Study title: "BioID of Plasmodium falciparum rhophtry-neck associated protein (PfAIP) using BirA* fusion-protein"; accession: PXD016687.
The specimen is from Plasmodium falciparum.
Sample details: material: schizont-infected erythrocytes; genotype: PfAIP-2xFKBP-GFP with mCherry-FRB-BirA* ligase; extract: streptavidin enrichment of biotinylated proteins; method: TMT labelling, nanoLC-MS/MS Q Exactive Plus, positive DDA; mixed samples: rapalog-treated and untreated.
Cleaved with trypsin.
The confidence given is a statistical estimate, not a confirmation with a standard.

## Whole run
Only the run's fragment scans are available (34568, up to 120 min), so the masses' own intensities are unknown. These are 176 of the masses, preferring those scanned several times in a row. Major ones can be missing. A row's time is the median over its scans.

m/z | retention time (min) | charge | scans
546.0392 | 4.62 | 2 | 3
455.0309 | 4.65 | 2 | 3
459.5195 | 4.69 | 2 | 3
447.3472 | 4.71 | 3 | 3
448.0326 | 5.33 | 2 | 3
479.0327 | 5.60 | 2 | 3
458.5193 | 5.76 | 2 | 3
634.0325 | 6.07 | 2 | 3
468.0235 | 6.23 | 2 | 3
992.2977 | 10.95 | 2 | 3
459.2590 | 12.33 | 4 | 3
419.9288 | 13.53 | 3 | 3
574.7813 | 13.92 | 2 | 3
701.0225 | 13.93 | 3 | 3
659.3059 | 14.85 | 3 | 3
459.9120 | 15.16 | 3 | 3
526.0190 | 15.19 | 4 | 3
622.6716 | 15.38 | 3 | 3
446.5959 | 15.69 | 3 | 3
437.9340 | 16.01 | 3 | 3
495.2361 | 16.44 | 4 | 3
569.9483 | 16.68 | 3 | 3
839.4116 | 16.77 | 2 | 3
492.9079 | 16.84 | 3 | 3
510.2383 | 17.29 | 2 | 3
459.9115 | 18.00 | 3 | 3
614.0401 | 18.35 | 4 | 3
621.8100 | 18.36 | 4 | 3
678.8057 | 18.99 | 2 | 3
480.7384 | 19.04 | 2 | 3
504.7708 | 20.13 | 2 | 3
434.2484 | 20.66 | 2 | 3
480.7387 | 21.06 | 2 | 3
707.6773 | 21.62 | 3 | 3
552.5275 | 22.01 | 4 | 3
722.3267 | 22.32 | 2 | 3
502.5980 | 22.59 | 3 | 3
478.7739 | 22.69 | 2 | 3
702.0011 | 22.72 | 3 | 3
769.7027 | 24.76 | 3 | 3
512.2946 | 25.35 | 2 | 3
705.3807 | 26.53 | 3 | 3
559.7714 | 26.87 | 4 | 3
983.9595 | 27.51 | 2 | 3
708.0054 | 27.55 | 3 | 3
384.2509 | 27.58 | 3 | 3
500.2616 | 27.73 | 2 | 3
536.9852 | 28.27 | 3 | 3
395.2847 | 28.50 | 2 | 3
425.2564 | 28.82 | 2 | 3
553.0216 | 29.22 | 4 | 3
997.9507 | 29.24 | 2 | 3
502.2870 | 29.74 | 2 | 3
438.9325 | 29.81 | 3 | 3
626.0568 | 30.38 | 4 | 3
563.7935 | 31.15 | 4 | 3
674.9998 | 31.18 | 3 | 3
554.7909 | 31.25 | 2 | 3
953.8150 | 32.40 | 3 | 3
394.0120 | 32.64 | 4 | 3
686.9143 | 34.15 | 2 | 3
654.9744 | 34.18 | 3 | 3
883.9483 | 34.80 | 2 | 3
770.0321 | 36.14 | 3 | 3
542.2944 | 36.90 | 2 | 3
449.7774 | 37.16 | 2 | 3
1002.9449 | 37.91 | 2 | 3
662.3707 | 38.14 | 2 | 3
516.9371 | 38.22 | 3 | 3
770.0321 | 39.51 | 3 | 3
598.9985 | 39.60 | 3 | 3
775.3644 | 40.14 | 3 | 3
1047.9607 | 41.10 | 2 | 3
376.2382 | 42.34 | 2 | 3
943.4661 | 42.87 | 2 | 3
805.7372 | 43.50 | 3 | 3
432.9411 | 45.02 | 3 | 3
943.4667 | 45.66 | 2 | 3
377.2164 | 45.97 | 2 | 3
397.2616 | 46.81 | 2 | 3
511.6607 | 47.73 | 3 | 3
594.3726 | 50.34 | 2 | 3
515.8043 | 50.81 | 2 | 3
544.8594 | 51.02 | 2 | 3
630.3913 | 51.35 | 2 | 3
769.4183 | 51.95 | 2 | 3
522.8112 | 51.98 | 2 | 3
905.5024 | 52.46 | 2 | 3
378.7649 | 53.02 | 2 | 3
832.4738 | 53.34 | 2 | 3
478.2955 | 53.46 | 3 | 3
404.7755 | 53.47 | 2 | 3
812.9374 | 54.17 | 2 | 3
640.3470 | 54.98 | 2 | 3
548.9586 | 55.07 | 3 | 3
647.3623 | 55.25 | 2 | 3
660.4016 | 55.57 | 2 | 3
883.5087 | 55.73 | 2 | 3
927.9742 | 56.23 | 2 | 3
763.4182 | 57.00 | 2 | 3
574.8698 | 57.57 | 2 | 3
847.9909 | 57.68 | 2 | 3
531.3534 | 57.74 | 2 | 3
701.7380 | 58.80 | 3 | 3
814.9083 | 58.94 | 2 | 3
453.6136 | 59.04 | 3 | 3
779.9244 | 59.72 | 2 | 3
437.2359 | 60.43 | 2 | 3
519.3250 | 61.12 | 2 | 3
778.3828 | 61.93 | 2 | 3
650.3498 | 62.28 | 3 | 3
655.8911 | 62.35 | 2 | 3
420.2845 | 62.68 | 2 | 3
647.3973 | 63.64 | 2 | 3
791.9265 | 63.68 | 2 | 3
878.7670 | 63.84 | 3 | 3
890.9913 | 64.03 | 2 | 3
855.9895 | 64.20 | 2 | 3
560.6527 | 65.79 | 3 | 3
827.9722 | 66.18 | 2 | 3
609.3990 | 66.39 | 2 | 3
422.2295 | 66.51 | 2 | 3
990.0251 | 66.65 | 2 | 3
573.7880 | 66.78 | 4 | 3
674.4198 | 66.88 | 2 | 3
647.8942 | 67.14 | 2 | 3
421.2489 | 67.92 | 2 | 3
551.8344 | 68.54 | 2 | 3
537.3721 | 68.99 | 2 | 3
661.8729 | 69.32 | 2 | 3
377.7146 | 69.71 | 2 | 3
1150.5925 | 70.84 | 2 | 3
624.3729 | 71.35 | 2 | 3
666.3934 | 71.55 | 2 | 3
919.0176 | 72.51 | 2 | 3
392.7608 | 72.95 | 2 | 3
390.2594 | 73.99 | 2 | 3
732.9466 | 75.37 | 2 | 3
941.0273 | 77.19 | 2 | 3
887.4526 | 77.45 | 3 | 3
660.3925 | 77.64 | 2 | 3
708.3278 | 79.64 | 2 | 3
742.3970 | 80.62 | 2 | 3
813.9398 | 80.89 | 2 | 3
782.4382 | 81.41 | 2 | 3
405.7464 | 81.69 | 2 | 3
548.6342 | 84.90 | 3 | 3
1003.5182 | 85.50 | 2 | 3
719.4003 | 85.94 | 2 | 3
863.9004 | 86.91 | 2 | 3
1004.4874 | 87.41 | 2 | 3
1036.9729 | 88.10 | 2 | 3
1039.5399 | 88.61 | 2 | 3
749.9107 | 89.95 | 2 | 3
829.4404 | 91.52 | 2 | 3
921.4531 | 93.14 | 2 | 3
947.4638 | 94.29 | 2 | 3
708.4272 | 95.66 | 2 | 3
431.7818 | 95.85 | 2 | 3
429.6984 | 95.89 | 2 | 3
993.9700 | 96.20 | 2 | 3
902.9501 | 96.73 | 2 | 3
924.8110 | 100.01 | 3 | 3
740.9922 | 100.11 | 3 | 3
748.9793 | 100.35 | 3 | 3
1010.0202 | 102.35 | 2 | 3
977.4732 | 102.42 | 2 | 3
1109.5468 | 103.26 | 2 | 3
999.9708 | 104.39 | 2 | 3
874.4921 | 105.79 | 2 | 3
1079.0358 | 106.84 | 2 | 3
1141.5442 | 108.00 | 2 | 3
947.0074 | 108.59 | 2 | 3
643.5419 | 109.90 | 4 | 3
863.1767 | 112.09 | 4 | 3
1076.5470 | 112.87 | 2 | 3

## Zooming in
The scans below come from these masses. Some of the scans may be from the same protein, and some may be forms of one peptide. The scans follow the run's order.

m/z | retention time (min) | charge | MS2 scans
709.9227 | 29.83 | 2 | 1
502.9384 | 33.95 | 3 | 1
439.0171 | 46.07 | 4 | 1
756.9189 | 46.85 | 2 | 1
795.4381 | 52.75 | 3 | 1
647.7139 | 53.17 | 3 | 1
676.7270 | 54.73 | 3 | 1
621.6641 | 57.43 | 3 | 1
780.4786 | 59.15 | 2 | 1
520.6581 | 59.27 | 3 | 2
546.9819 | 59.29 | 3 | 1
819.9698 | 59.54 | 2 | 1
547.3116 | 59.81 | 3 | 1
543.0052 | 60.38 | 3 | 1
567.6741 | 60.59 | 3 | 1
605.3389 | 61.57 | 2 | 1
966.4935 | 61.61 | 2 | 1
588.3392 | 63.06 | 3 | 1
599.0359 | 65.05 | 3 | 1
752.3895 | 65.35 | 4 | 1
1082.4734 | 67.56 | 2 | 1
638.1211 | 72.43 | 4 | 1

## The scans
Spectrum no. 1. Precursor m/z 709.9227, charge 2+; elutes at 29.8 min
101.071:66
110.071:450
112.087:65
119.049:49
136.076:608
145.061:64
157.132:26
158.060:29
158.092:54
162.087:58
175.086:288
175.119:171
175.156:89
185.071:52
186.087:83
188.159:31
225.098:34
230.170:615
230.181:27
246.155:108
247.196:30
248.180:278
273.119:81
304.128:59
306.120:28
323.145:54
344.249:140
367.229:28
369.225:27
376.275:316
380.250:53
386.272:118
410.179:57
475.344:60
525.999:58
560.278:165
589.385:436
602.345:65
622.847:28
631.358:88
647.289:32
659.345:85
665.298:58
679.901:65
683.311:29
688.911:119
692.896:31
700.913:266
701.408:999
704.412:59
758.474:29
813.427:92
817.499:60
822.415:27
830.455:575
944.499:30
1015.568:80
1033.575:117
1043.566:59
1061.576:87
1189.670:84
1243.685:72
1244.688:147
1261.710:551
Peaks accounted for:
m/z 376.275: y1
m/z 475.344: y2
m/z 589.385: y3
m/z 704.412: y4
m/z 817.499: y5
m/z 1033.575: y7
m/z 386.272: b1
m/z 602.345: b3
m/z 830.455: b5
m/z 944.499: b6
m/z 1043.566: b7
m/z 1015.568: y7-H2O
m/z 813.427: b5-NH3
m/z 700.913: precursor-H2O²⁺
m/z 701.408: precursor-NH3²⁺
m/z 112.087: imm. R-NH3
m/z 230.170: cleaved tag
ID: (tmt)-RSEIDNVK(tmt)
How sure: 99%

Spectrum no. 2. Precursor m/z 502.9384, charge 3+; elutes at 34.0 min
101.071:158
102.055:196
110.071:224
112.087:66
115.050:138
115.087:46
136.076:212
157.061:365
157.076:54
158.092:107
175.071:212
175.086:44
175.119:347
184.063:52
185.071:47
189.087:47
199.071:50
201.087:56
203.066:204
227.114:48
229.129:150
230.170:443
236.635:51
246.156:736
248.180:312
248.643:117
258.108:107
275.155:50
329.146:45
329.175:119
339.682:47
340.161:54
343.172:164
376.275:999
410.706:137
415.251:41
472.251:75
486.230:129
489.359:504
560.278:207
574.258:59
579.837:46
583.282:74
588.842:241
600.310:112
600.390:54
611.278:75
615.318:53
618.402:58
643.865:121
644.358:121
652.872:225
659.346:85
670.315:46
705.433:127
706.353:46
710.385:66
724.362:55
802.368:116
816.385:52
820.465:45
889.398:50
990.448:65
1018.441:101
Peaks accounted for:
m/z 376.275: y1
m/z 489.359: y2
m/z 618.402: y3
m/z 705.433: y4
m/z 820.465: y5
m/z 588.842: y8²⁺
m/z 652.872: y9²⁺
m/z 710.385: y10²⁺
m/z 203.066: b2
m/z 574.258: b5
m/z 802.368: b7
m/z 889.398: b8
m/z 1018.441: b9
m/z 600.390: y3-H2O
m/z 579.837: y8-H2O²⁺
m/z 643.865: y9-H2O²⁺
m/z 644.358: y9-NH3²⁺
m/z 670.315: b6-NH3
m/z 175.071: a2
m/z 990.448: a9
m/z 472.251: internal SRLD
m/z 101.071: imm. Q
m/z 102.055: imm. E
m/z 112.087: imm. R-NH3
m/z 230.170: cleaved tag
ID: SDQSRLDSELK(tmt)
How sure: 99%

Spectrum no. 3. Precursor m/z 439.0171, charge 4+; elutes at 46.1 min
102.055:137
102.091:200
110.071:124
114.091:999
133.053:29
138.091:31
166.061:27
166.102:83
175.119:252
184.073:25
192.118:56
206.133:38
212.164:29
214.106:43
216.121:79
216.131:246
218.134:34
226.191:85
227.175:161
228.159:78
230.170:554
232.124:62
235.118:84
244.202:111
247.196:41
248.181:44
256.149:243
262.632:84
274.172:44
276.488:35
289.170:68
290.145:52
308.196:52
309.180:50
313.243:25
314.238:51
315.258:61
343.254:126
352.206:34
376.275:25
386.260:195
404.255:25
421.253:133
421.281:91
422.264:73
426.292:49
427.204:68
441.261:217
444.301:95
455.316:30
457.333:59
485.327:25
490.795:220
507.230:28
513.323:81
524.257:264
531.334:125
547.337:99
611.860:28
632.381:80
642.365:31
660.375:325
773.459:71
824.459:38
Peaks accounted for:
m/z 175.119: y1
m/z 290.145: y2
m/z 427.204: y3
m/z 214.106: y3²⁺
m/z 524.257: y4
m/z 262.632: y4²⁺
m/z 441.261: y5²⁺
m/z 490.795: y6²⁺
m/z 547.337: y7²⁺
m/z 611.860: y8²⁺
m/z 343.254: b1
m/z 444.301: b2
m/z 531.334: b3
m/z 660.375: b4
m/z 773.459: b5
m/z 507.230: y4-NH3
m/z 426.292: b2-H2O
m/z 513.323: b3-H2O
m/z 642.365: b4-H2O
m/z 315.258: a1
m/z 632.381: a4
m/z 102.055: imm. E
m/z 110.071: imm. H
m/z 230.170: cleaved tag
ID: (tmt)-ITSEIVK(tmt)PHDR
How sure: 99%

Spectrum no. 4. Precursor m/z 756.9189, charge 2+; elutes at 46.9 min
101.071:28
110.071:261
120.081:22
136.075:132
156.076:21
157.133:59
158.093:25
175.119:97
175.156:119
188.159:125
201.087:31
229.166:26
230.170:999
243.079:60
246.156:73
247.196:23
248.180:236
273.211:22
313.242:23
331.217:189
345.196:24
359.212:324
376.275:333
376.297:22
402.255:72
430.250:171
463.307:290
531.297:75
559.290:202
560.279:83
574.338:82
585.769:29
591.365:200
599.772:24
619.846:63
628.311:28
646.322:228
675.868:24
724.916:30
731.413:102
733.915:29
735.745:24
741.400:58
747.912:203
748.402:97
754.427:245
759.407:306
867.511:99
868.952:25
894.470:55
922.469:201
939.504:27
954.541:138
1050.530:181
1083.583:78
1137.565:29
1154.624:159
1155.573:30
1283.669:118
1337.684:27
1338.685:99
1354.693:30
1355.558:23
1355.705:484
Peaks accounted for:
m/z 376.275: y1
m/z 463.307: y2
m/z 591.365: y3
m/z 754.427: y4
m/z 867.511: y5
m/z 954.541: y6
m/z 1083.583: y7
m/z 1154.624: y8
m/z 359.212: b1
m/z 430.250: b2
m/z 559.290: b3
m/z 646.322: b4
m/z 759.407: b5
m/z 922.469: b6
m/z 1050.530: b7
m/z 1137.565: b8
m/z 574.338: y3-NH3
m/z 628.311: b4-H2O
m/z 741.400: b5-H2O
m/z 331.217: a1
m/z 402.255: a2
m/z 531.297: a3
m/z 731.413: a5
m/z 894.470: a6
m/z 747.912: precursor-H2O²⁺
m/z 748.402: precursor-NH3²⁺
m/z 201.087: internal AE
m/z 101.071: imm. Q
m/z 136.075: imm. Y
m/z 230.170: cleaved tag
ID: (tmt)-EAESLYQSK(tmt)
How sure: 99%

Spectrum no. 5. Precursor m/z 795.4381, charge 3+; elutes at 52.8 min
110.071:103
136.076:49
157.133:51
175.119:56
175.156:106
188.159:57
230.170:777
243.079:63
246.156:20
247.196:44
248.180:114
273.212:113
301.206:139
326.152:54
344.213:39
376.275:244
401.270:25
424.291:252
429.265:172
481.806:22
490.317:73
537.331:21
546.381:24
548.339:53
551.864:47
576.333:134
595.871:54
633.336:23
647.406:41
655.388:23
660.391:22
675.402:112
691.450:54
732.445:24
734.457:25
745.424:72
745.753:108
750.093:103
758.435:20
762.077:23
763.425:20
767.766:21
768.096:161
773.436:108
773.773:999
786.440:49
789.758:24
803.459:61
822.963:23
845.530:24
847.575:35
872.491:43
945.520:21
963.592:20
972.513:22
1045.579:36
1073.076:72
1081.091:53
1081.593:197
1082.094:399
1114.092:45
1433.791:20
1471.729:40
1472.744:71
Peaks accounted for:
m/z 376.275: y1
m/z 490.317: y2
m/z 847.575: y3
m/z 424.291: y3²⁺
m/z 481.806: y4²⁺
m/z 1433.791: y8
m/z 301.206: b1
m/z 429.265: b2
m/z 576.333: b3
m/z 675.402: b4
m/z 803.459: b5
m/z 786.440: b5-NH3
m/z 273.212: a1
m/z 401.270: a2
m/z 548.339: a3
m/z 647.406: a4
m/z 230.170: cleaved tag
ID: (tmt)-AQFVQM(ox)NEN(deam)IDK(tmt)NK(tmt) via the M+1 peak
How sure: 50%
Other possibilities: (tmt)-AQFVQM(ox)N(deam)ENIDK(tmt)NK(tmt) via the M+1 peak, probability 40%

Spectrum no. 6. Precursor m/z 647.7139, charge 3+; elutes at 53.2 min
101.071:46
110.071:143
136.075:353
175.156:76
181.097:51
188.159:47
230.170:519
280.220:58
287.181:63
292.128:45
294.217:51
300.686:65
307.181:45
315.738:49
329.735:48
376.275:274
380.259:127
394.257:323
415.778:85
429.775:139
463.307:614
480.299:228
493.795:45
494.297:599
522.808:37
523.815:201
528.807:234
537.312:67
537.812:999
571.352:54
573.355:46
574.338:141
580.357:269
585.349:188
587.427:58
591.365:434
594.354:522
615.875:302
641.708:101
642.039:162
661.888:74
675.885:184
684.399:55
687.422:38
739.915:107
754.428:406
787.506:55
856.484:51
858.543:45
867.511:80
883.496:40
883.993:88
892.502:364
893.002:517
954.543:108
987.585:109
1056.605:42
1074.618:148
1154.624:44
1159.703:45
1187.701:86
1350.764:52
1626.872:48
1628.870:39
Relative to scan 4, the neutral mass is about 428.30 Da heavier. Shared peaks include that scan's y1, y2, y3, y4, y5, y6 and y8. Moved by the same mass: that scan's b1 to 787.506 (b3 here), b2 to 858.543 (b4 here), b3 to 987.585 (b5 here), b4 to 1074.618 (b6 here), b5 to 1187.701 (b7 here).
Peaks accounted for:
m/z 376.275: y1
m/z 463.307: y2
m/z 591.365: y3
m/z 754.428: y4
m/z 867.511: y5
m/z 954.543: y6
m/z 1154.624: y8
m/z 587.427: b1
m/z 294.217: b1²⁺
m/z 329.735: b2²⁺
m/z 787.506: b3
m/z 394.257: b3²⁺
m/z 858.543: b4
m/z 429.775: b4²⁺
m/z 987.585: b5
m/z 494.297: b5²⁺
m/z 1074.618: b6
m/z 537.812: b6²⁺
m/z 1187.701: b7
m/z 594.354: b7²⁺
m/z 1350.764: b8
m/z 675.885: b8²⁺
m/z 739.915: b9²⁺
m/z 573.355: y3-H2O
m/z 574.338: y3-NH3
m/z 287.181: y3-H2O²⁺
m/z 1056.605: b6-H2O
m/z 528.807: b6-H2O²⁺
m/z 585.349: b7-H2O²⁺
m/z 1159.703: a7
m/z 641.708: precursor-H2O³⁺
m/z 642.039: precursor-NH3³⁺
m/z 292.128: internal YQ
m/z 101.071: imm. Q
m/z 136.075: imm. Y
m/z 230.170: cleaved tag
ID: (tmt)-K(tmt)AEAESLYQSK(tmt)
How sure: 99%

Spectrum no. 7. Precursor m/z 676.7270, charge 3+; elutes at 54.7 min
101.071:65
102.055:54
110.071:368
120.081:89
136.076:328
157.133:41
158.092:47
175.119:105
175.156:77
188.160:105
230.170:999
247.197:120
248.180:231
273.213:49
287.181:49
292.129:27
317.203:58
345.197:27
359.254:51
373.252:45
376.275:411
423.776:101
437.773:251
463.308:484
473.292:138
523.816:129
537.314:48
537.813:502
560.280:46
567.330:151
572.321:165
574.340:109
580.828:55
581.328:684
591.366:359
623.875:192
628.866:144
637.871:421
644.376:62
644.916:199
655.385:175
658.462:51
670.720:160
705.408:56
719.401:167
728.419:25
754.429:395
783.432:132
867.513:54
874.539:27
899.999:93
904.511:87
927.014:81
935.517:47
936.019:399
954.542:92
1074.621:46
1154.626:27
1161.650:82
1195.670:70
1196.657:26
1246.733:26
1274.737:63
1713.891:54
Relative to scan 6, the neutral mass is about 87.04 Da heavier. The peaks in common include scan 6's y1, y2, y3, y4, y5, y6 and y8. Moved by the same mass, divided by the ion's charge: that scan's b2²⁺ to 373.252 (b3²⁺ here), b3 to 874.539 (b4 here), b3²⁺ to 437.773 (b4²⁺ here), b4²⁺ to 473.292 (b5²⁺ here), b5 to 1074.621 (b6 here).
Peaks accounted for:
m/z 376.275: y1
m/z 463.308: y2
m/z 591.366: y3
m/z 754.429: y4
m/z 867.513: y5
m/z 954.542: y6
m/z 1154.626: y8
m/z 317.203: b1
m/z 373.252: b3²⁺
m/z 874.539: b4
m/z 437.773: b4²⁺
m/z 473.292: b5²⁺
m/z 1074.621: b6
m/z 537.813: b6²⁺
m/z 1161.650: b7
m/z 581.328: b7²⁺
m/z 1274.737: b8
m/z 637.871: b8²⁺
m/z 719.401: b9²⁺
m/z 783.432: b10²⁺
m/z 574.340: y3-NH3
m/z 287.181: y3-H2O²⁺
m/z 572.321: b7-H2O²⁺
m/z 628.866: b8-H2O²⁺
m/z 1246.733: a8
m/z 670.720: precursor-H2O³⁺
m/z 292.129: internal YQ
m/z 101.071: imm. Q
m/z 102.055: imm. E
m/z 136.076: imm. Y
m/z 230.170: cleaved tag
ID: (tmt)-SK(tmt)AEAESLYQSK(tmt)
How sure: 99%

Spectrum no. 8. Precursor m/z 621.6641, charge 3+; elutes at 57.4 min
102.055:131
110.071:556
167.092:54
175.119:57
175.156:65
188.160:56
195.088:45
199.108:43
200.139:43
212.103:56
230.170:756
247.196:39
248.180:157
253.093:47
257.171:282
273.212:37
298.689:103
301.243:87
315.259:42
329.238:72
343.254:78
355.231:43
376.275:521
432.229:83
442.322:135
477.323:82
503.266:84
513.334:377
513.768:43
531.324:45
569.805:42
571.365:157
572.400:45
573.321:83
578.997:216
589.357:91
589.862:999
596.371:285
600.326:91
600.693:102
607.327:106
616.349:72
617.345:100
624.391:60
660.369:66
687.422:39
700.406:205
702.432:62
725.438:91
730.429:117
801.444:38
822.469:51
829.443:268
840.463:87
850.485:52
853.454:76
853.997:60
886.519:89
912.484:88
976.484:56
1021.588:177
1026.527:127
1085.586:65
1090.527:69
Peaks accounted for:
m/z 376.275: y1
m/z 513.334: y2
m/z 257.171: y2²⁺
m/z 660.369: y3
m/z 343.254: b1
m/z 442.322: b2
m/z 571.365: b3
m/z 700.406: b4
m/z 829.443: b5
m/z 976.484: b6
m/z 1090.527: b7
m/z 596.371: y3-CH4SO
m/z 912.484: b6-CH4SO
m/z 1026.527: b7-CH4SO
m/z 315.259: a1
m/z 600.326: precursor-CH4SO³⁺
m/z 102.055: imm. E
m/z 110.071: imm. H
m/z 230.170: cleaved tag
ID: (tmt)-LVEEEM(ox)NLM(ox)HK(tmt)
How sure: 99%

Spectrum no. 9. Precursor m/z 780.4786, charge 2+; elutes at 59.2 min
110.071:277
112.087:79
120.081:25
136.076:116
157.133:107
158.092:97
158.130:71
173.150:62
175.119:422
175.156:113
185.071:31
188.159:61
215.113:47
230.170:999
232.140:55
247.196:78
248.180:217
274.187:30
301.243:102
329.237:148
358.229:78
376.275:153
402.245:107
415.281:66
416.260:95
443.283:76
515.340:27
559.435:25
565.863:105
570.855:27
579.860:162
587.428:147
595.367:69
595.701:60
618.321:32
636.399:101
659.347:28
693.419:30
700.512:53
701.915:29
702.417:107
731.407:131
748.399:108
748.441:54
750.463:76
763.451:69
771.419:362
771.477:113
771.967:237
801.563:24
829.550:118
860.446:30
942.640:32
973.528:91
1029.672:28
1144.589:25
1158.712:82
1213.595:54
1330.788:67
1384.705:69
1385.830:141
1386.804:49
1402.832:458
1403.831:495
Peaks accounted for:
m/z 175.119: y1
m/z 402.245: y3
m/z 618.321: y5
m/z 731.407: y6
m/z 860.446: y7
m/z 973.528: y8
m/z 587.428: b1
m/z 700.512: b2
m/z 829.550: b3
m/z 942.640: b4
m/z 1029.672: b5
m/z 515.340: b5²⁺
m/z 1158.712: b6
m/z 579.860: b6²⁺
m/z 636.399: b7²⁺
m/z 1385.830: b8
m/z 693.419: b8²⁺
m/z 158.092: y1-NH3
m/z 570.855: b6-H2O²⁺
m/z 559.435: a1
m/z 801.563: a3
m/z 771.477: precursor-H2O²⁺
m/z 771.967: precursor-NH3²⁺
m/z 112.087: imm. R-NH3
m/z 230.170: cleaved tag
ID: (tmt)-K(tmt)IEISELNR
How sure: 99%

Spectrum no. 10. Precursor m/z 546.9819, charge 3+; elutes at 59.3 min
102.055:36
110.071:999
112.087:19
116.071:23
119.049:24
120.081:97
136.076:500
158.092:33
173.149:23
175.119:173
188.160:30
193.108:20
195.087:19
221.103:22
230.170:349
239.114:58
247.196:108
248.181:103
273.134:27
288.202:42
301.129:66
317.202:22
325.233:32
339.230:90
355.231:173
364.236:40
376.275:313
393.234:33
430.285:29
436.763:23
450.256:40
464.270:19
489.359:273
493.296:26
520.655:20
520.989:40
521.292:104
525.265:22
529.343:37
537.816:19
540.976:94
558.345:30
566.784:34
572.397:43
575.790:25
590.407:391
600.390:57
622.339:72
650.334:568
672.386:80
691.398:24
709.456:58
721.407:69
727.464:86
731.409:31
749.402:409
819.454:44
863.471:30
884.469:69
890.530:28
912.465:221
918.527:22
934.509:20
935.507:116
Peaks accounted for:
m/z 376.275: y1
m/z 489.359: y2
m/z 590.407: y3
m/z 727.464: y4
m/z 364.236: y4²⁺
m/z 890.530: y5
m/z 393.234: b1
m/z 450.256: b2
m/z 521.292: b3
m/z 650.334: b4
m/z 749.402: b5
m/z 912.465: b6
m/z 525.265: b7²⁺
m/z 575.790: b8²⁺
m/z 572.397: y3-H2O
m/z 709.456: y4-H2O
m/z 355.231: y4-H2O²⁺
m/z 436.763: y5-H2O²⁺
m/z 566.784: b8-H2O²⁺
m/z 493.296: a3
m/z 622.339: a4
m/z 721.407: a5
m/z 884.469: a6
m/z 540.976: precursor-H2O³⁺
m/z 221.103: internal HT-H2O
m/z 239.114: internal HT
m/z 273.134: internal YH-CO
m/z 301.129: internal YH
m/z 102.055: imm. E
m/z 110.071: imm. H
m/z 136.076: imm. Y
m/z 230.170: cleaved tag
ID: (tmt)-YGAEVYHTLK(tmt)
How sure: 99%

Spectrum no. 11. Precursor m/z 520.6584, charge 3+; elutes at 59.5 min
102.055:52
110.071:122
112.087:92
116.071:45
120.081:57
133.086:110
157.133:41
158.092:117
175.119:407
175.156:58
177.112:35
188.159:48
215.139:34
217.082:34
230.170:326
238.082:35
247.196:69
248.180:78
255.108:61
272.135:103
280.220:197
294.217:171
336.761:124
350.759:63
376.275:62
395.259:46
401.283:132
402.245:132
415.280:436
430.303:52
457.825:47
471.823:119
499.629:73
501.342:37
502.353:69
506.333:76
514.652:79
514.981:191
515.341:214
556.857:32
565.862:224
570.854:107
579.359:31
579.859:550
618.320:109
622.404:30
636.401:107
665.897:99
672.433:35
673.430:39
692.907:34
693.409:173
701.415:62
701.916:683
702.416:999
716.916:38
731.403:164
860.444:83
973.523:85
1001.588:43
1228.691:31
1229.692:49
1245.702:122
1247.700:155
The same neutral mass as scan 9, at another charge and at about the same time. Recurring here: scan 9's b6²⁺, b7²⁺, y1, y3, y5, y6, y7 and y8.
Peaks accounted for:
m/z 175.119: y1
m/z 402.245: y3
m/z 618.320: y5
m/z 731.403: y6
m/z 860.444: y7
m/z 973.523: y8
m/z 294.217: b1²⁺
m/z 350.759: b2²⁺
m/z 415.280: b3²⁺
m/z 471.823: b4²⁺
m/z 515.341: b5²⁺
m/z 579.859: b6²⁺
m/z 636.401: b7²⁺
m/z 158.092: y1-NH3
m/z 272.135: y2-NH3
m/z 506.333: b5-H2O²⁺
m/z 570.854: b6-H2O²⁺
m/z 514.652: precursor-H2O³⁺
m/z 514.981: precursor-NH3³⁺
m/z 102.055: imm. E
m/z 112.087: imm. R-NH3
m/z 230.170: cleaved tag
ID: (tmt)-K(tmt)IEISELNR
How sure: 99%

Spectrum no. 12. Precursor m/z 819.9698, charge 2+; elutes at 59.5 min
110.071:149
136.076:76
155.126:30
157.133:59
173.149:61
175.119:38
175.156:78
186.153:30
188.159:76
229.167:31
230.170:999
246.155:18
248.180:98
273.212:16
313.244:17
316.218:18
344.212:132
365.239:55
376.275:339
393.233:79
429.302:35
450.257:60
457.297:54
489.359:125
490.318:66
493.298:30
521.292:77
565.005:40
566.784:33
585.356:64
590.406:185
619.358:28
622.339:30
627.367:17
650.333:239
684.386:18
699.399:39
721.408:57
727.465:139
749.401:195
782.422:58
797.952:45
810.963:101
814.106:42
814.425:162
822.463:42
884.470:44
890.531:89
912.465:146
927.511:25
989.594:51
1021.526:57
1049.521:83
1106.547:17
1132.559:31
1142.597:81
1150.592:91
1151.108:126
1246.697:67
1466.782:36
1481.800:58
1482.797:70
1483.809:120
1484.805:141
The same neutral mass as scan 10, in a different charge state and at about the same time. Shared peaks include scan 10's b4, b5, b6, y1, y2, y3, y4 and y5.
Peaks accounted for:
m/z 376.275: y1
m/z 489.359: y2
m/z 590.406: y3
m/z 727.465: y4
m/z 890.531: y5
m/z 989.594: y6
m/z 1246.697: y9
m/z 393.233: b1
m/z 450.257: b2
m/z 521.292: b3
m/z 650.333: b4
m/z 749.401: b5
m/z 912.465: b6
m/z 1049.521: b7
m/z 1132.559: b8-H2O
m/z 566.784: b8-H2O²⁺
m/z 365.239: a1
m/z 493.298: a3
m/z 622.339: a4
m/z 721.408: a5
m/z 884.470: a6
m/z 1021.526: a7
m/z 810.963: precursor-H2O²⁺
m/z 110.071: imm. H
m/z 136.076: imm. Y
m/z 230.170: cleaved tag
ID: (tmt)-YGAEVYHTLK(tmt)
How sure: 99%

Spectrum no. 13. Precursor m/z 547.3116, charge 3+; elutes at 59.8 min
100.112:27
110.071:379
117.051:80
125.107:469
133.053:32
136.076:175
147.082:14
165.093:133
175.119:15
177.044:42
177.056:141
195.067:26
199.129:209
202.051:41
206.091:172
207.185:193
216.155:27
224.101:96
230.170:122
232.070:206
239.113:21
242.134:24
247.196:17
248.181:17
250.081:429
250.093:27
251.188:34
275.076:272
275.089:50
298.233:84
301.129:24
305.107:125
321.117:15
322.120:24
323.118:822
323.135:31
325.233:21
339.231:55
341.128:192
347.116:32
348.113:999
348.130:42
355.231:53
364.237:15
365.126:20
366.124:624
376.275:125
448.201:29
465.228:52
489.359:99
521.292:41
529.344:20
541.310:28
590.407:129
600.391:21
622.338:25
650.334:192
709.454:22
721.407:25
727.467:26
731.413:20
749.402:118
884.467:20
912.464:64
Peaks accounted for:
m/z 376.275: y1
m/z 489.359: y2
m/z 590.407: y3
m/z 727.467: y4
m/z 364.237: y4²⁺
m/z 521.292: b3
m/z 650.334: b4
m/z 749.402: b5
m/z 912.464: b6
m/z 709.454: y4-H2O
m/z 355.231: y4-H2O²⁺
m/z 622.338: a4
m/z 721.407: a5
m/z 884.467: a6
m/z 110.071: imm. H
m/z 136.076: imm. Y
m/z 230.170: cleaved tag
ID: (tmt)-YGAEVYHTLK(tmt) via the M+1 peak
How sure: 90%

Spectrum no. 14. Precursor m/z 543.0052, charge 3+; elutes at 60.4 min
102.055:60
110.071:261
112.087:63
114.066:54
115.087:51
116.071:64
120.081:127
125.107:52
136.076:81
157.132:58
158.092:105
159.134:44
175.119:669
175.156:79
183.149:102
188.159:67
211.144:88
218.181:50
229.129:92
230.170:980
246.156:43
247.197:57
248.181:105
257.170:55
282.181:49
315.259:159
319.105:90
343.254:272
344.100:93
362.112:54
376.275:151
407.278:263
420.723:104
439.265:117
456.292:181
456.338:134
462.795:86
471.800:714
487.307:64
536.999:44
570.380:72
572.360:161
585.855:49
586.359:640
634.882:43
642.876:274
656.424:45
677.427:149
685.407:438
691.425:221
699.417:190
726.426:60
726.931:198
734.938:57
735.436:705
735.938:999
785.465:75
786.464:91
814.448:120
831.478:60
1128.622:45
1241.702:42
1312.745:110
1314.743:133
Peaks accounted for:
m/z 175.119: y1
m/z 246.156: y2
m/z 456.292: y4
m/z 407.278: y5²⁺
m/z 471.800: y6²⁺
m/z 642.876: y9²⁺
m/z 343.254: b1
m/z 456.338: b2
m/z 570.380: b3
m/z 685.407: b4
m/z 814.448: b5
m/z 586.359: b6²⁺
m/z 634.882: b7²⁺
m/z 691.425: b8²⁺
m/z 158.092: y1-NH3
m/z 229.129: y2-NH3
m/z 439.265: y4-NH3
m/z 462.795: y6-H2O²⁺
m/z 315.259: a1
m/z 536.999: precursor-H2O³⁺
m/z 183.149: internal PL-CO
m/z 211.144: internal PL
m/z 282.181: internal PLA
m/z 487.307: internal EK(tmt)
m/z 102.055: imm. E
m/z 112.087: imm. R-NH3
m/z 230.170: cleaved tag
ID: (tmt)-LLNDEK(tmt)PLAR
How sure: 99%

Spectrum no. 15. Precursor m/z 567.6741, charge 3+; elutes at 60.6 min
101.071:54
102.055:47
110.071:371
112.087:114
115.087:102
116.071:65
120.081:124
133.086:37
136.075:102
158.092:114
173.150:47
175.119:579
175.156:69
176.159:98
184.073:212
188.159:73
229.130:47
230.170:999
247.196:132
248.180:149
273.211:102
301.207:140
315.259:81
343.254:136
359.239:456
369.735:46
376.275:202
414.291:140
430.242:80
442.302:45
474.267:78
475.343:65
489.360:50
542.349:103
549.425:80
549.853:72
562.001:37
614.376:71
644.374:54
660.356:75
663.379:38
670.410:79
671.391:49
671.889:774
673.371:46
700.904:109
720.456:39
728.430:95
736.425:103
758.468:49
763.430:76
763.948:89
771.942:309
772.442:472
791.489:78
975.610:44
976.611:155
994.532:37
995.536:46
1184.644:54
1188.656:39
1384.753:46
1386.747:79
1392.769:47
Peaks accounted for:
m/z 175.119: y1
m/z 359.239: y3
m/z 474.267: y4
m/z 700.904: y10²⁺
m/z 301.207: b1
m/z 414.291: b2
m/z 542.349: b3
m/z 670.410: b4
m/z 549.853: b6²⁺
m/z 614.376: b7²⁺
m/z 671.889: b8²⁺
m/z 728.430: b9²⁺
m/z 763.948: b10²⁺
m/z 158.092: y1-NH3
m/z 229.130: y2-NH3
m/z 663.379: b8-NH3²⁺
m/z 273.211: a1
m/z 562.001: precursor-NH3³⁺
m/z 673.371: internal AK(tmt)ED
m/z 101.071: imm. Q
m/z 102.055: imm. E
m/z 112.087: imm. R-NH3
m/z 230.170: cleaved tag
ID: (tmt)-ALQQAK(tmt)EDLAR
How sure: 99%

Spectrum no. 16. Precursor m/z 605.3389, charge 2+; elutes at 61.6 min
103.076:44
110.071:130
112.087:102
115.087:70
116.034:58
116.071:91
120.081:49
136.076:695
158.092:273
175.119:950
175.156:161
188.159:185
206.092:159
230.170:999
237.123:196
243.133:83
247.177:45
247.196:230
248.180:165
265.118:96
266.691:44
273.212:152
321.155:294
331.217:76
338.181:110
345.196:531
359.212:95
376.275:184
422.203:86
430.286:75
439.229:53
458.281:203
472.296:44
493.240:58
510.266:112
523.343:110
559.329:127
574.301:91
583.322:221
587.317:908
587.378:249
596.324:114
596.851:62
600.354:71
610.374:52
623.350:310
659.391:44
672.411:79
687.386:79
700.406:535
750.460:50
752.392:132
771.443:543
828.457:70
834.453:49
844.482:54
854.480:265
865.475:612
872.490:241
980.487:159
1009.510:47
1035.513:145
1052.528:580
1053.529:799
Peaks accounted for:
m/z 175.119: y1
m/z 338.181: y2
m/z 439.229: y3
m/z 510.266: y4
m/z 623.350: y5
m/z 752.392: y6
m/z 865.475: y7
m/z 345.196: b1
m/z 458.281: b2
m/z 587.317: b3
m/z 700.406: b4
m/z 771.443: b5
m/z 872.490: b6
m/z 158.092: y1-NH3
m/z 321.155: y2-NH3
m/z 422.203: y3-NH3
m/z 493.240: y4-NH3
m/z 854.480: b6-H2O
m/z 430.286: a2
m/z 559.329: a3
m/z 672.411: a4
m/z 237.123: internal TY-CO
m/z 243.133: internal LE
m/z 265.118: internal TY
m/z 112.087: imm. R-NH3
m/z 136.076: imm. Y
m/z 230.170: cleaved tag
ID: (tmt)-DLEIATYR
How sure: 75%
Other possibilities: (tmt)-DIEIATYR, probability 20%

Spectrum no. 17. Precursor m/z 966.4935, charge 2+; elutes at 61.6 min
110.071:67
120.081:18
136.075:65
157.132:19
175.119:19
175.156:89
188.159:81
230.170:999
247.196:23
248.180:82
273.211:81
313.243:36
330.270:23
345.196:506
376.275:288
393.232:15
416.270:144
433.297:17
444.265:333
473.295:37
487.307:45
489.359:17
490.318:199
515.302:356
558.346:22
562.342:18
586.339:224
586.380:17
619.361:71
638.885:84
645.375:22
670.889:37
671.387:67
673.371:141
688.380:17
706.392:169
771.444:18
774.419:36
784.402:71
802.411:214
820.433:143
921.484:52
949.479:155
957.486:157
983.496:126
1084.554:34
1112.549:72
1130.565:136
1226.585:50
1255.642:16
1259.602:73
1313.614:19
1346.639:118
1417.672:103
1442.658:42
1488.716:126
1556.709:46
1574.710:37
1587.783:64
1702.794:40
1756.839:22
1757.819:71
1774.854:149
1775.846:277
Peaks accounted for:
m/z 376.275: y1
m/z 490.318: y2
m/z 619.361: y3
m/z 706.392: y4
m/z 820.433: y5
m/z 983.496: y6
m/z 1130.565: y7
m/z 1259.602: y8
m/z 1346.639: y9
m/z 1417.672: y10
m/z 1488.716: y11
m/z 1587.783: y12
m/z 345.196: b1
m/z 444.265: b2
m/z 515.302: b3
m/z 586.339: b4
m/z 673.371: b5
m/z 802.411: b6
m/z 949.479: b7
m/z 1112.549: b8
m/z 1226.585: b9
m/z 1313.614: b10
m/z 1442.658: b11
m/z 1556.709: b12
m/z 473.295: y2-NH3
m/z 688.380: y4-H2O
m/z 784.402: b6-H2O
m/z 416.270: a2
m/z 487.307: a3
m/z 558.346: a4
m/z 645.375: a5
m/z 774.419: a6
m/z 921.484: a7
m/z 1084.554: a8
m/z 957.486: precursor-H2O²⁺
m/z 120.081: imm. F
m/z 136.075: imm. Y
m/z 230.170: cleaved tag
ID: (tmt)-DVAASEFYNSENK(tmt)
How sure: 99%

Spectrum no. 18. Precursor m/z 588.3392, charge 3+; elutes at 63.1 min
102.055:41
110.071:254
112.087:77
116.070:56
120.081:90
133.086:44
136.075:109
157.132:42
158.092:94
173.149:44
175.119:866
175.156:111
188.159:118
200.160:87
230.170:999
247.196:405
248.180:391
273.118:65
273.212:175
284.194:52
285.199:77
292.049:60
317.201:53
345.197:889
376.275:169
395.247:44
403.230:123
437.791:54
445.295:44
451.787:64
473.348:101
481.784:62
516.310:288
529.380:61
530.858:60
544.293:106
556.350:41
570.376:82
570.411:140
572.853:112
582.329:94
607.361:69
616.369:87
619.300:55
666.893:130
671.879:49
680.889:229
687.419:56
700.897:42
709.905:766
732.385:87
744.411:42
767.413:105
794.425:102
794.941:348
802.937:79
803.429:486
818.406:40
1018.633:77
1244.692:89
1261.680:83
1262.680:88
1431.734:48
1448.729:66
Peaks accounted for:
m/z 175.119: y1
m/z 403.230: y3
m/z 619.300: y5
m/z 732.385: y6
m/z 709.905: y10²⁺
m/z 345.197: b1
m/z 395.247: b3²⁺
m/z 451.787: b4²⁺
m/z 516.310: b5²⁺
m/z 572.853: b6²⁺
m/z 616.369: b7²⁺
m/z 680.889: b8²⁺
m/z 794.941: b10²⁺
m/z 158.092: y1-NH3
m/z 273.118: y2-NH3
m/z 700.897: y10-H2O²⁺
m/z 607.361: b7-H2O²⁺
m/z 671.879: b8-H2O²⁺
m/z 317.201: a1
m/z 582.329: precursor-H2O³⁺
m/z 445.295: internal SK(tmt)
m/z 687.419: internal SK(tmt)IE
m/z 102.055: imm. E
m/z 112.087: imm. R-NH3
m/z 230.170: cleaved tag
ID: (tmt)-N(deam)SK(tmt)IEISELN(deam)R
How sure: 99%

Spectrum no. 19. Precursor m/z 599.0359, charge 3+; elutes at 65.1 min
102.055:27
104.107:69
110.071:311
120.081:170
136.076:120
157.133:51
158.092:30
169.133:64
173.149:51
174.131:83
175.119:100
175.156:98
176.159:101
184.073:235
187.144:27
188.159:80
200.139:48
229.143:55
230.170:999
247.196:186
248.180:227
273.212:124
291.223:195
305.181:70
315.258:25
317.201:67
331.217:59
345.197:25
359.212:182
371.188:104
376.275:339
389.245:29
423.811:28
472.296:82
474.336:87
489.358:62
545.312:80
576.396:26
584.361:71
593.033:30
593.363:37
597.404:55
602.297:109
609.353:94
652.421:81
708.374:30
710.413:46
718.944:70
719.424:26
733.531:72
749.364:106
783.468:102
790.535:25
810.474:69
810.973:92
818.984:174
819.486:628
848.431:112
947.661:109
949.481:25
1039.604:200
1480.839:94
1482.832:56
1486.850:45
Peaks accounted for:
m/z 376.275: y1
m/z 733.531: y2
m/z 423.811: y3²⁺
m/z 947.661: y4
m/z 474.336: y4²⁺
m/z 597.404: y6²⁺
m/z 718.944: y8²⁺
m/z 359.212: b1
m/z 602.297: b3
m/z 749.364: b4
m/z 848.431: b5
m/z 949.481: b6
m/z 710.413: b8²⁺
m/z 331.217: a1
m/z 593.033: precursor-H2O³⁺
m/z 593.363: precursor-NH3³⁺
m/z 102.055: imm. E
m/z 120.081: imm. F
m/z 230.170: cleaved tag
ID: (tmt)-ENEFVTIK(tmt)K(tmt)
How sure: 60%
Other possibilities: (tmt)-ENEFVTLK(tmt)K(tmt), probability 40%

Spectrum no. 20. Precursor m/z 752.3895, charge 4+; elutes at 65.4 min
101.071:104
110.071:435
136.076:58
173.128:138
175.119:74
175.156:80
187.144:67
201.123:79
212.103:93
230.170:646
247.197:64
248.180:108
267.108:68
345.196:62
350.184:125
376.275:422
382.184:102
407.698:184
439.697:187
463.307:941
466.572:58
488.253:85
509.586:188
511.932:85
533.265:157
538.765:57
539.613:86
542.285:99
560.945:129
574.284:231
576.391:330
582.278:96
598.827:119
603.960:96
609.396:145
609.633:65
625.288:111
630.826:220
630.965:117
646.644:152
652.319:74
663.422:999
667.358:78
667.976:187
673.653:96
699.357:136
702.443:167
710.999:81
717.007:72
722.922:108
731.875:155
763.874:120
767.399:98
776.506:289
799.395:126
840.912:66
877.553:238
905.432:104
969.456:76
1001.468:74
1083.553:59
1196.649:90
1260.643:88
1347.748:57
Peaks accounted for:
m/z 376.275: y1
m/z 463.307: y2
m/z 576.391: y3
m/z 663.422: y4
m/z 776.506: y5
m/z 877.553: y6
m/z 382.184: b4²⁺
m/z 439.697: b5²⁺
m/z 538.765: b7²⁺
m/z 574.284: b8²⁺
m/z 1260.643: b9
m/z 630.826: b9²⁺
m/z 699.357: b10²⁺
m/z 466.572: b10³⁺
m/z 763.874: b11²⁺
m/z 509.586: b11³⁺
m/z 799.395: b12²⁺
m/z 533.265: b12³⁺
m/z 582.278: b13³⁺
m/z 625.288: b14³⁺
m/z 1001.468: b15²⁺
m/z 667.976: b15³⁺
m/z 1196.649: b9-CH4SO
m/z 173.128: internal IS-CO
m/z 201.123: internal IS
m/z 267.108: internal HE
m/z 101.071: imm. Q
m/z 110.071: imm. H
m/z 230.170: cleaved tag
ID: (tmt)-M(ox)RDDDVVAIHEAM(ox)EQQTISISK(tmt)
How sure: 99%

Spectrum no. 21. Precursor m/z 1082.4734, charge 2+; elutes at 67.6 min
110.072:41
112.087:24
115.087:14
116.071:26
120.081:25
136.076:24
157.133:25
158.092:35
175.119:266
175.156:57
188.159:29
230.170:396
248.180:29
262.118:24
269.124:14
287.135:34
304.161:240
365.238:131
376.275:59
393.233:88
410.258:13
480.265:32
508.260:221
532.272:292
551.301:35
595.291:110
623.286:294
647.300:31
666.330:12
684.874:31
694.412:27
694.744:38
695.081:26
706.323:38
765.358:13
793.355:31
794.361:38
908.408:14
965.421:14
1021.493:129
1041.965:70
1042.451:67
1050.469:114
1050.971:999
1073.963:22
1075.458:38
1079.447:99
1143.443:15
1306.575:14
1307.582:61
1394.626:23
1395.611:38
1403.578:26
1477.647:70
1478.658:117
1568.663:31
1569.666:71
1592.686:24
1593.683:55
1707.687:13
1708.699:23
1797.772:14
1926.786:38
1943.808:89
Peaks accounted for:
m/z 175.119: y1
m/z 304.161: y2
m/z 532.272: y4
m/z 647.300: y5
m/z 794.361: y6
m/z 908.408: y7
m/z 1021.493: y8
m/z 1307.582: y11
m/z 1394.626: y12
m/z 393.233: b1
m/z 508.260: b2
m/z 623.286: b3
m/z 1143.443: b8
m/z 158.092: y1-NH3
m/z 287.135: y2-NH3
m/z 1477.647: y13-CH4SO
m/z 1592.686: y14-CH4SO
m/z 706.323: b4-CH4SO
m/z 793.355: b5-CH4SO
m/z 1079.447: b8-CH4SO
m/z 1306.575: b10-CH4SO
m/z 1568.663: b12-CH4SO
m/z 365.238: a1
m/z 480.265: a2
m/z 595.291: a3
m/z 1050.469: precursor-CH4SO²⁺
m/z 1073.963: precursor-NH3²⁺
m/z 262.118: internal NF
m/z 112.087: imm. R-NH3
m/z 120.081: imm. F
m/z 136.076: imm. Y
m/z 230.170: cleaved tag
m/z 1478.658: y13-CH4SO M+1
ID: (tmt)-YDDM(ox)SGNDLNFDVEER
How sure: 99%

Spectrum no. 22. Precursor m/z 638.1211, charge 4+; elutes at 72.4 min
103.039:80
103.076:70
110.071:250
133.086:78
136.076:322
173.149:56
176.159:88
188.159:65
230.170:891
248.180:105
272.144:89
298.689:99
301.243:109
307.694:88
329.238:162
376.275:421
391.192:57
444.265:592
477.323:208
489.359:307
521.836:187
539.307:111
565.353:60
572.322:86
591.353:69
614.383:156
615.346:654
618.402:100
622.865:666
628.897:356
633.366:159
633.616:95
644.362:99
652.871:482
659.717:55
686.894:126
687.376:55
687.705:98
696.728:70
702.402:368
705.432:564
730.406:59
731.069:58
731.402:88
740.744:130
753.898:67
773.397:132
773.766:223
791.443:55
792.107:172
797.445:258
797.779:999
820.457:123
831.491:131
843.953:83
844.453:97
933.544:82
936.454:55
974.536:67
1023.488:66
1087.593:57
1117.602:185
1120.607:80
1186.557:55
Peaks accounted for:
m/z 376.275: y1
m/z 489.359: y2
m/z 618.402: y3
m/z 705.432: y4
m/z 820.457: y5
m/z 933.544: y6
m/z 652.871: y9²⁺
m/z 753.898: y11²⁺
m/z 659.717: y13³⁺
m/z 702.402: y14³⁺
m/z 740.744: y15³⁺
m/z 329.238: b1
m/z 444.265: b2
m/z 572.322: b3
m/z 521.836: b5²⁺
m/z 565.353: b6²⁺
m/z 622.865: b7²⁺
m/z 686.894: b8²⁺
m/z 730.406: b9²⁺
m/z 539.307: b10³⁺
m/z 615.346: b12³⁺
m/z 644.362: b13³⁺
m/z 687.376: b14³⁺
m/z 301.243: a1
m/z 633.366: precursor-H2O⁴⁺
m/z 633.616: precursor-NH3⁴⁺
m/z 230.170: cleaved tag
m/z 687.705: b14³⁺ M+1
ID: (tmt)-VDQLK(tmt)SDQSRLDSELK(tmt) via the M+1 peak
How sure: 99%

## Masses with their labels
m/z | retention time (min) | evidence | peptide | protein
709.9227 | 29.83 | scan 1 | (tmt)-RSEIDNVK(tmt) | KRT1 of Homo sapiens (or a close relative), a contaminant
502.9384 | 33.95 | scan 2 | SDQSRLDSELK(tmt) | KRT1 of Homo sapiens (or a close relative), a contaminant
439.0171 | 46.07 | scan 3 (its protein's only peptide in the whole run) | (tmt)-ITSEIVK(tmt)PHDR | Exosome complex component RRP45, putative (Q8ID62) (rests on one peptide)
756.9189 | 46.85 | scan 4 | (tmt)-EAESLYQSK(tmt) | KRT1 of Homo sapiens (or a close relative), a contaminant
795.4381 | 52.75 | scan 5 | (tmt)-AQFVQM(ox)NEN(deam)IDK(tmt)NK(tmt) via the M+1 peak (uncertain) | Kinetochore protein NDC80 (C6KT03)
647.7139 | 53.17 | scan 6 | (tmt)-K(tmt)AEAESLYQSK(tmt) | KRT1 of Homo sapiens (or a close relative), a contaminant
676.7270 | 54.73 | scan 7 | (tmt)-SK(tmt)AEAESLYQSK(tmt) | KRT1 of Homo sapiens (or a close relative), a contaminant
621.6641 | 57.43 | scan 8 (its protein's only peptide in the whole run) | (tmt)-LVEEEM(ox)NLM(ox)HK(tmt) | Pre-mRNA-splicing factor CWF7, putative (C6KSY5) (rests on one peptide)
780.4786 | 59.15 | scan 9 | (tmt)-K(tmt)IEISELNR | KRT1 of Homo sapiens (or a close relative), a contaminant
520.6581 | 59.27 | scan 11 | (tmt)-K(tmt)IEISELNR | KRT1 of Homo sapiens (or a close relative), a contaminant
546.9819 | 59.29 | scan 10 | (tmt)-YGAEVYHTLK(tmt) | ENO
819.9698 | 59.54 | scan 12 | (tmt)-YGAEVYHTLK(tmt) | ENO
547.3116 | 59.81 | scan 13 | (tmt)-YGAEVYHTLK(tmt) via the M+1 peak | ENO
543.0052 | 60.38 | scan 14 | (tmt)-LLNDEK(tmt)PLAR | PFTRN
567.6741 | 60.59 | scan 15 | (tmt)-ALQQAK(tmt)EDLAR | KRT1 of Homo sapiens (or a close relative), a contaminant
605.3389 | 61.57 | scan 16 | (tmt)-DLEIATYR (I or L uncertain) | KRT1 of Homo sapiens (or a close relative), a contaminant
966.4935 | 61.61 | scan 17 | (tmt)-DVAASEFYNSENK(tmt) | ENO
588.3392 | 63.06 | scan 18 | (tmt)-N(deam)SK(tmt)IEISELN(deam)R | KRT1 of Homo sapiens (or a close relative), a contaminant
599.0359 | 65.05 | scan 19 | (tmt)-ENEFVTIK(tmt)K(tmt) (I or L uncertain) | KRT1 of Homo sapiens (or a close relative), a contaminant
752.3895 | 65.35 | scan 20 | (tmt)-M(ox)RDDDVVAIHEAM(ox)EQQTISISK(tmt) | mcm5
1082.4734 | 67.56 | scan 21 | (tmt)-YDDM(ox)SGNDLNFDVEER | mcm5
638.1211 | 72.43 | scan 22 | (tmt)-VDQLK(tmt)SDQSRLDSELK(tmt) via the M+1 peak | KRT1 of Homo sapiens (or a close relative), a contaminant

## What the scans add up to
- Scans 1, 2, 4, 6, 7, 9, 11, 15, 16, 18, 19 and 22: 11 peptides of Keratin, type II cytoskeletal 1 (KRT1, P04264, Homo sapiens), a common contaminant. These scans cover residues 242-257, 281-289, 365-376, 393-403, 409-416, 450-460 and 476-483 of its 644 residues.
- Scans 10, 12, 13 and 17: 2 peptides of Enolase (ENO, Q27727). These scans cover residues 192-201 and 253-265 of its 446 residues.
- Scans 20 and 21: 2 peptides of DNA helicase (mcm5, Q8WSL5). These scans cover residues 338-353 and 483-504 of its 758 residues.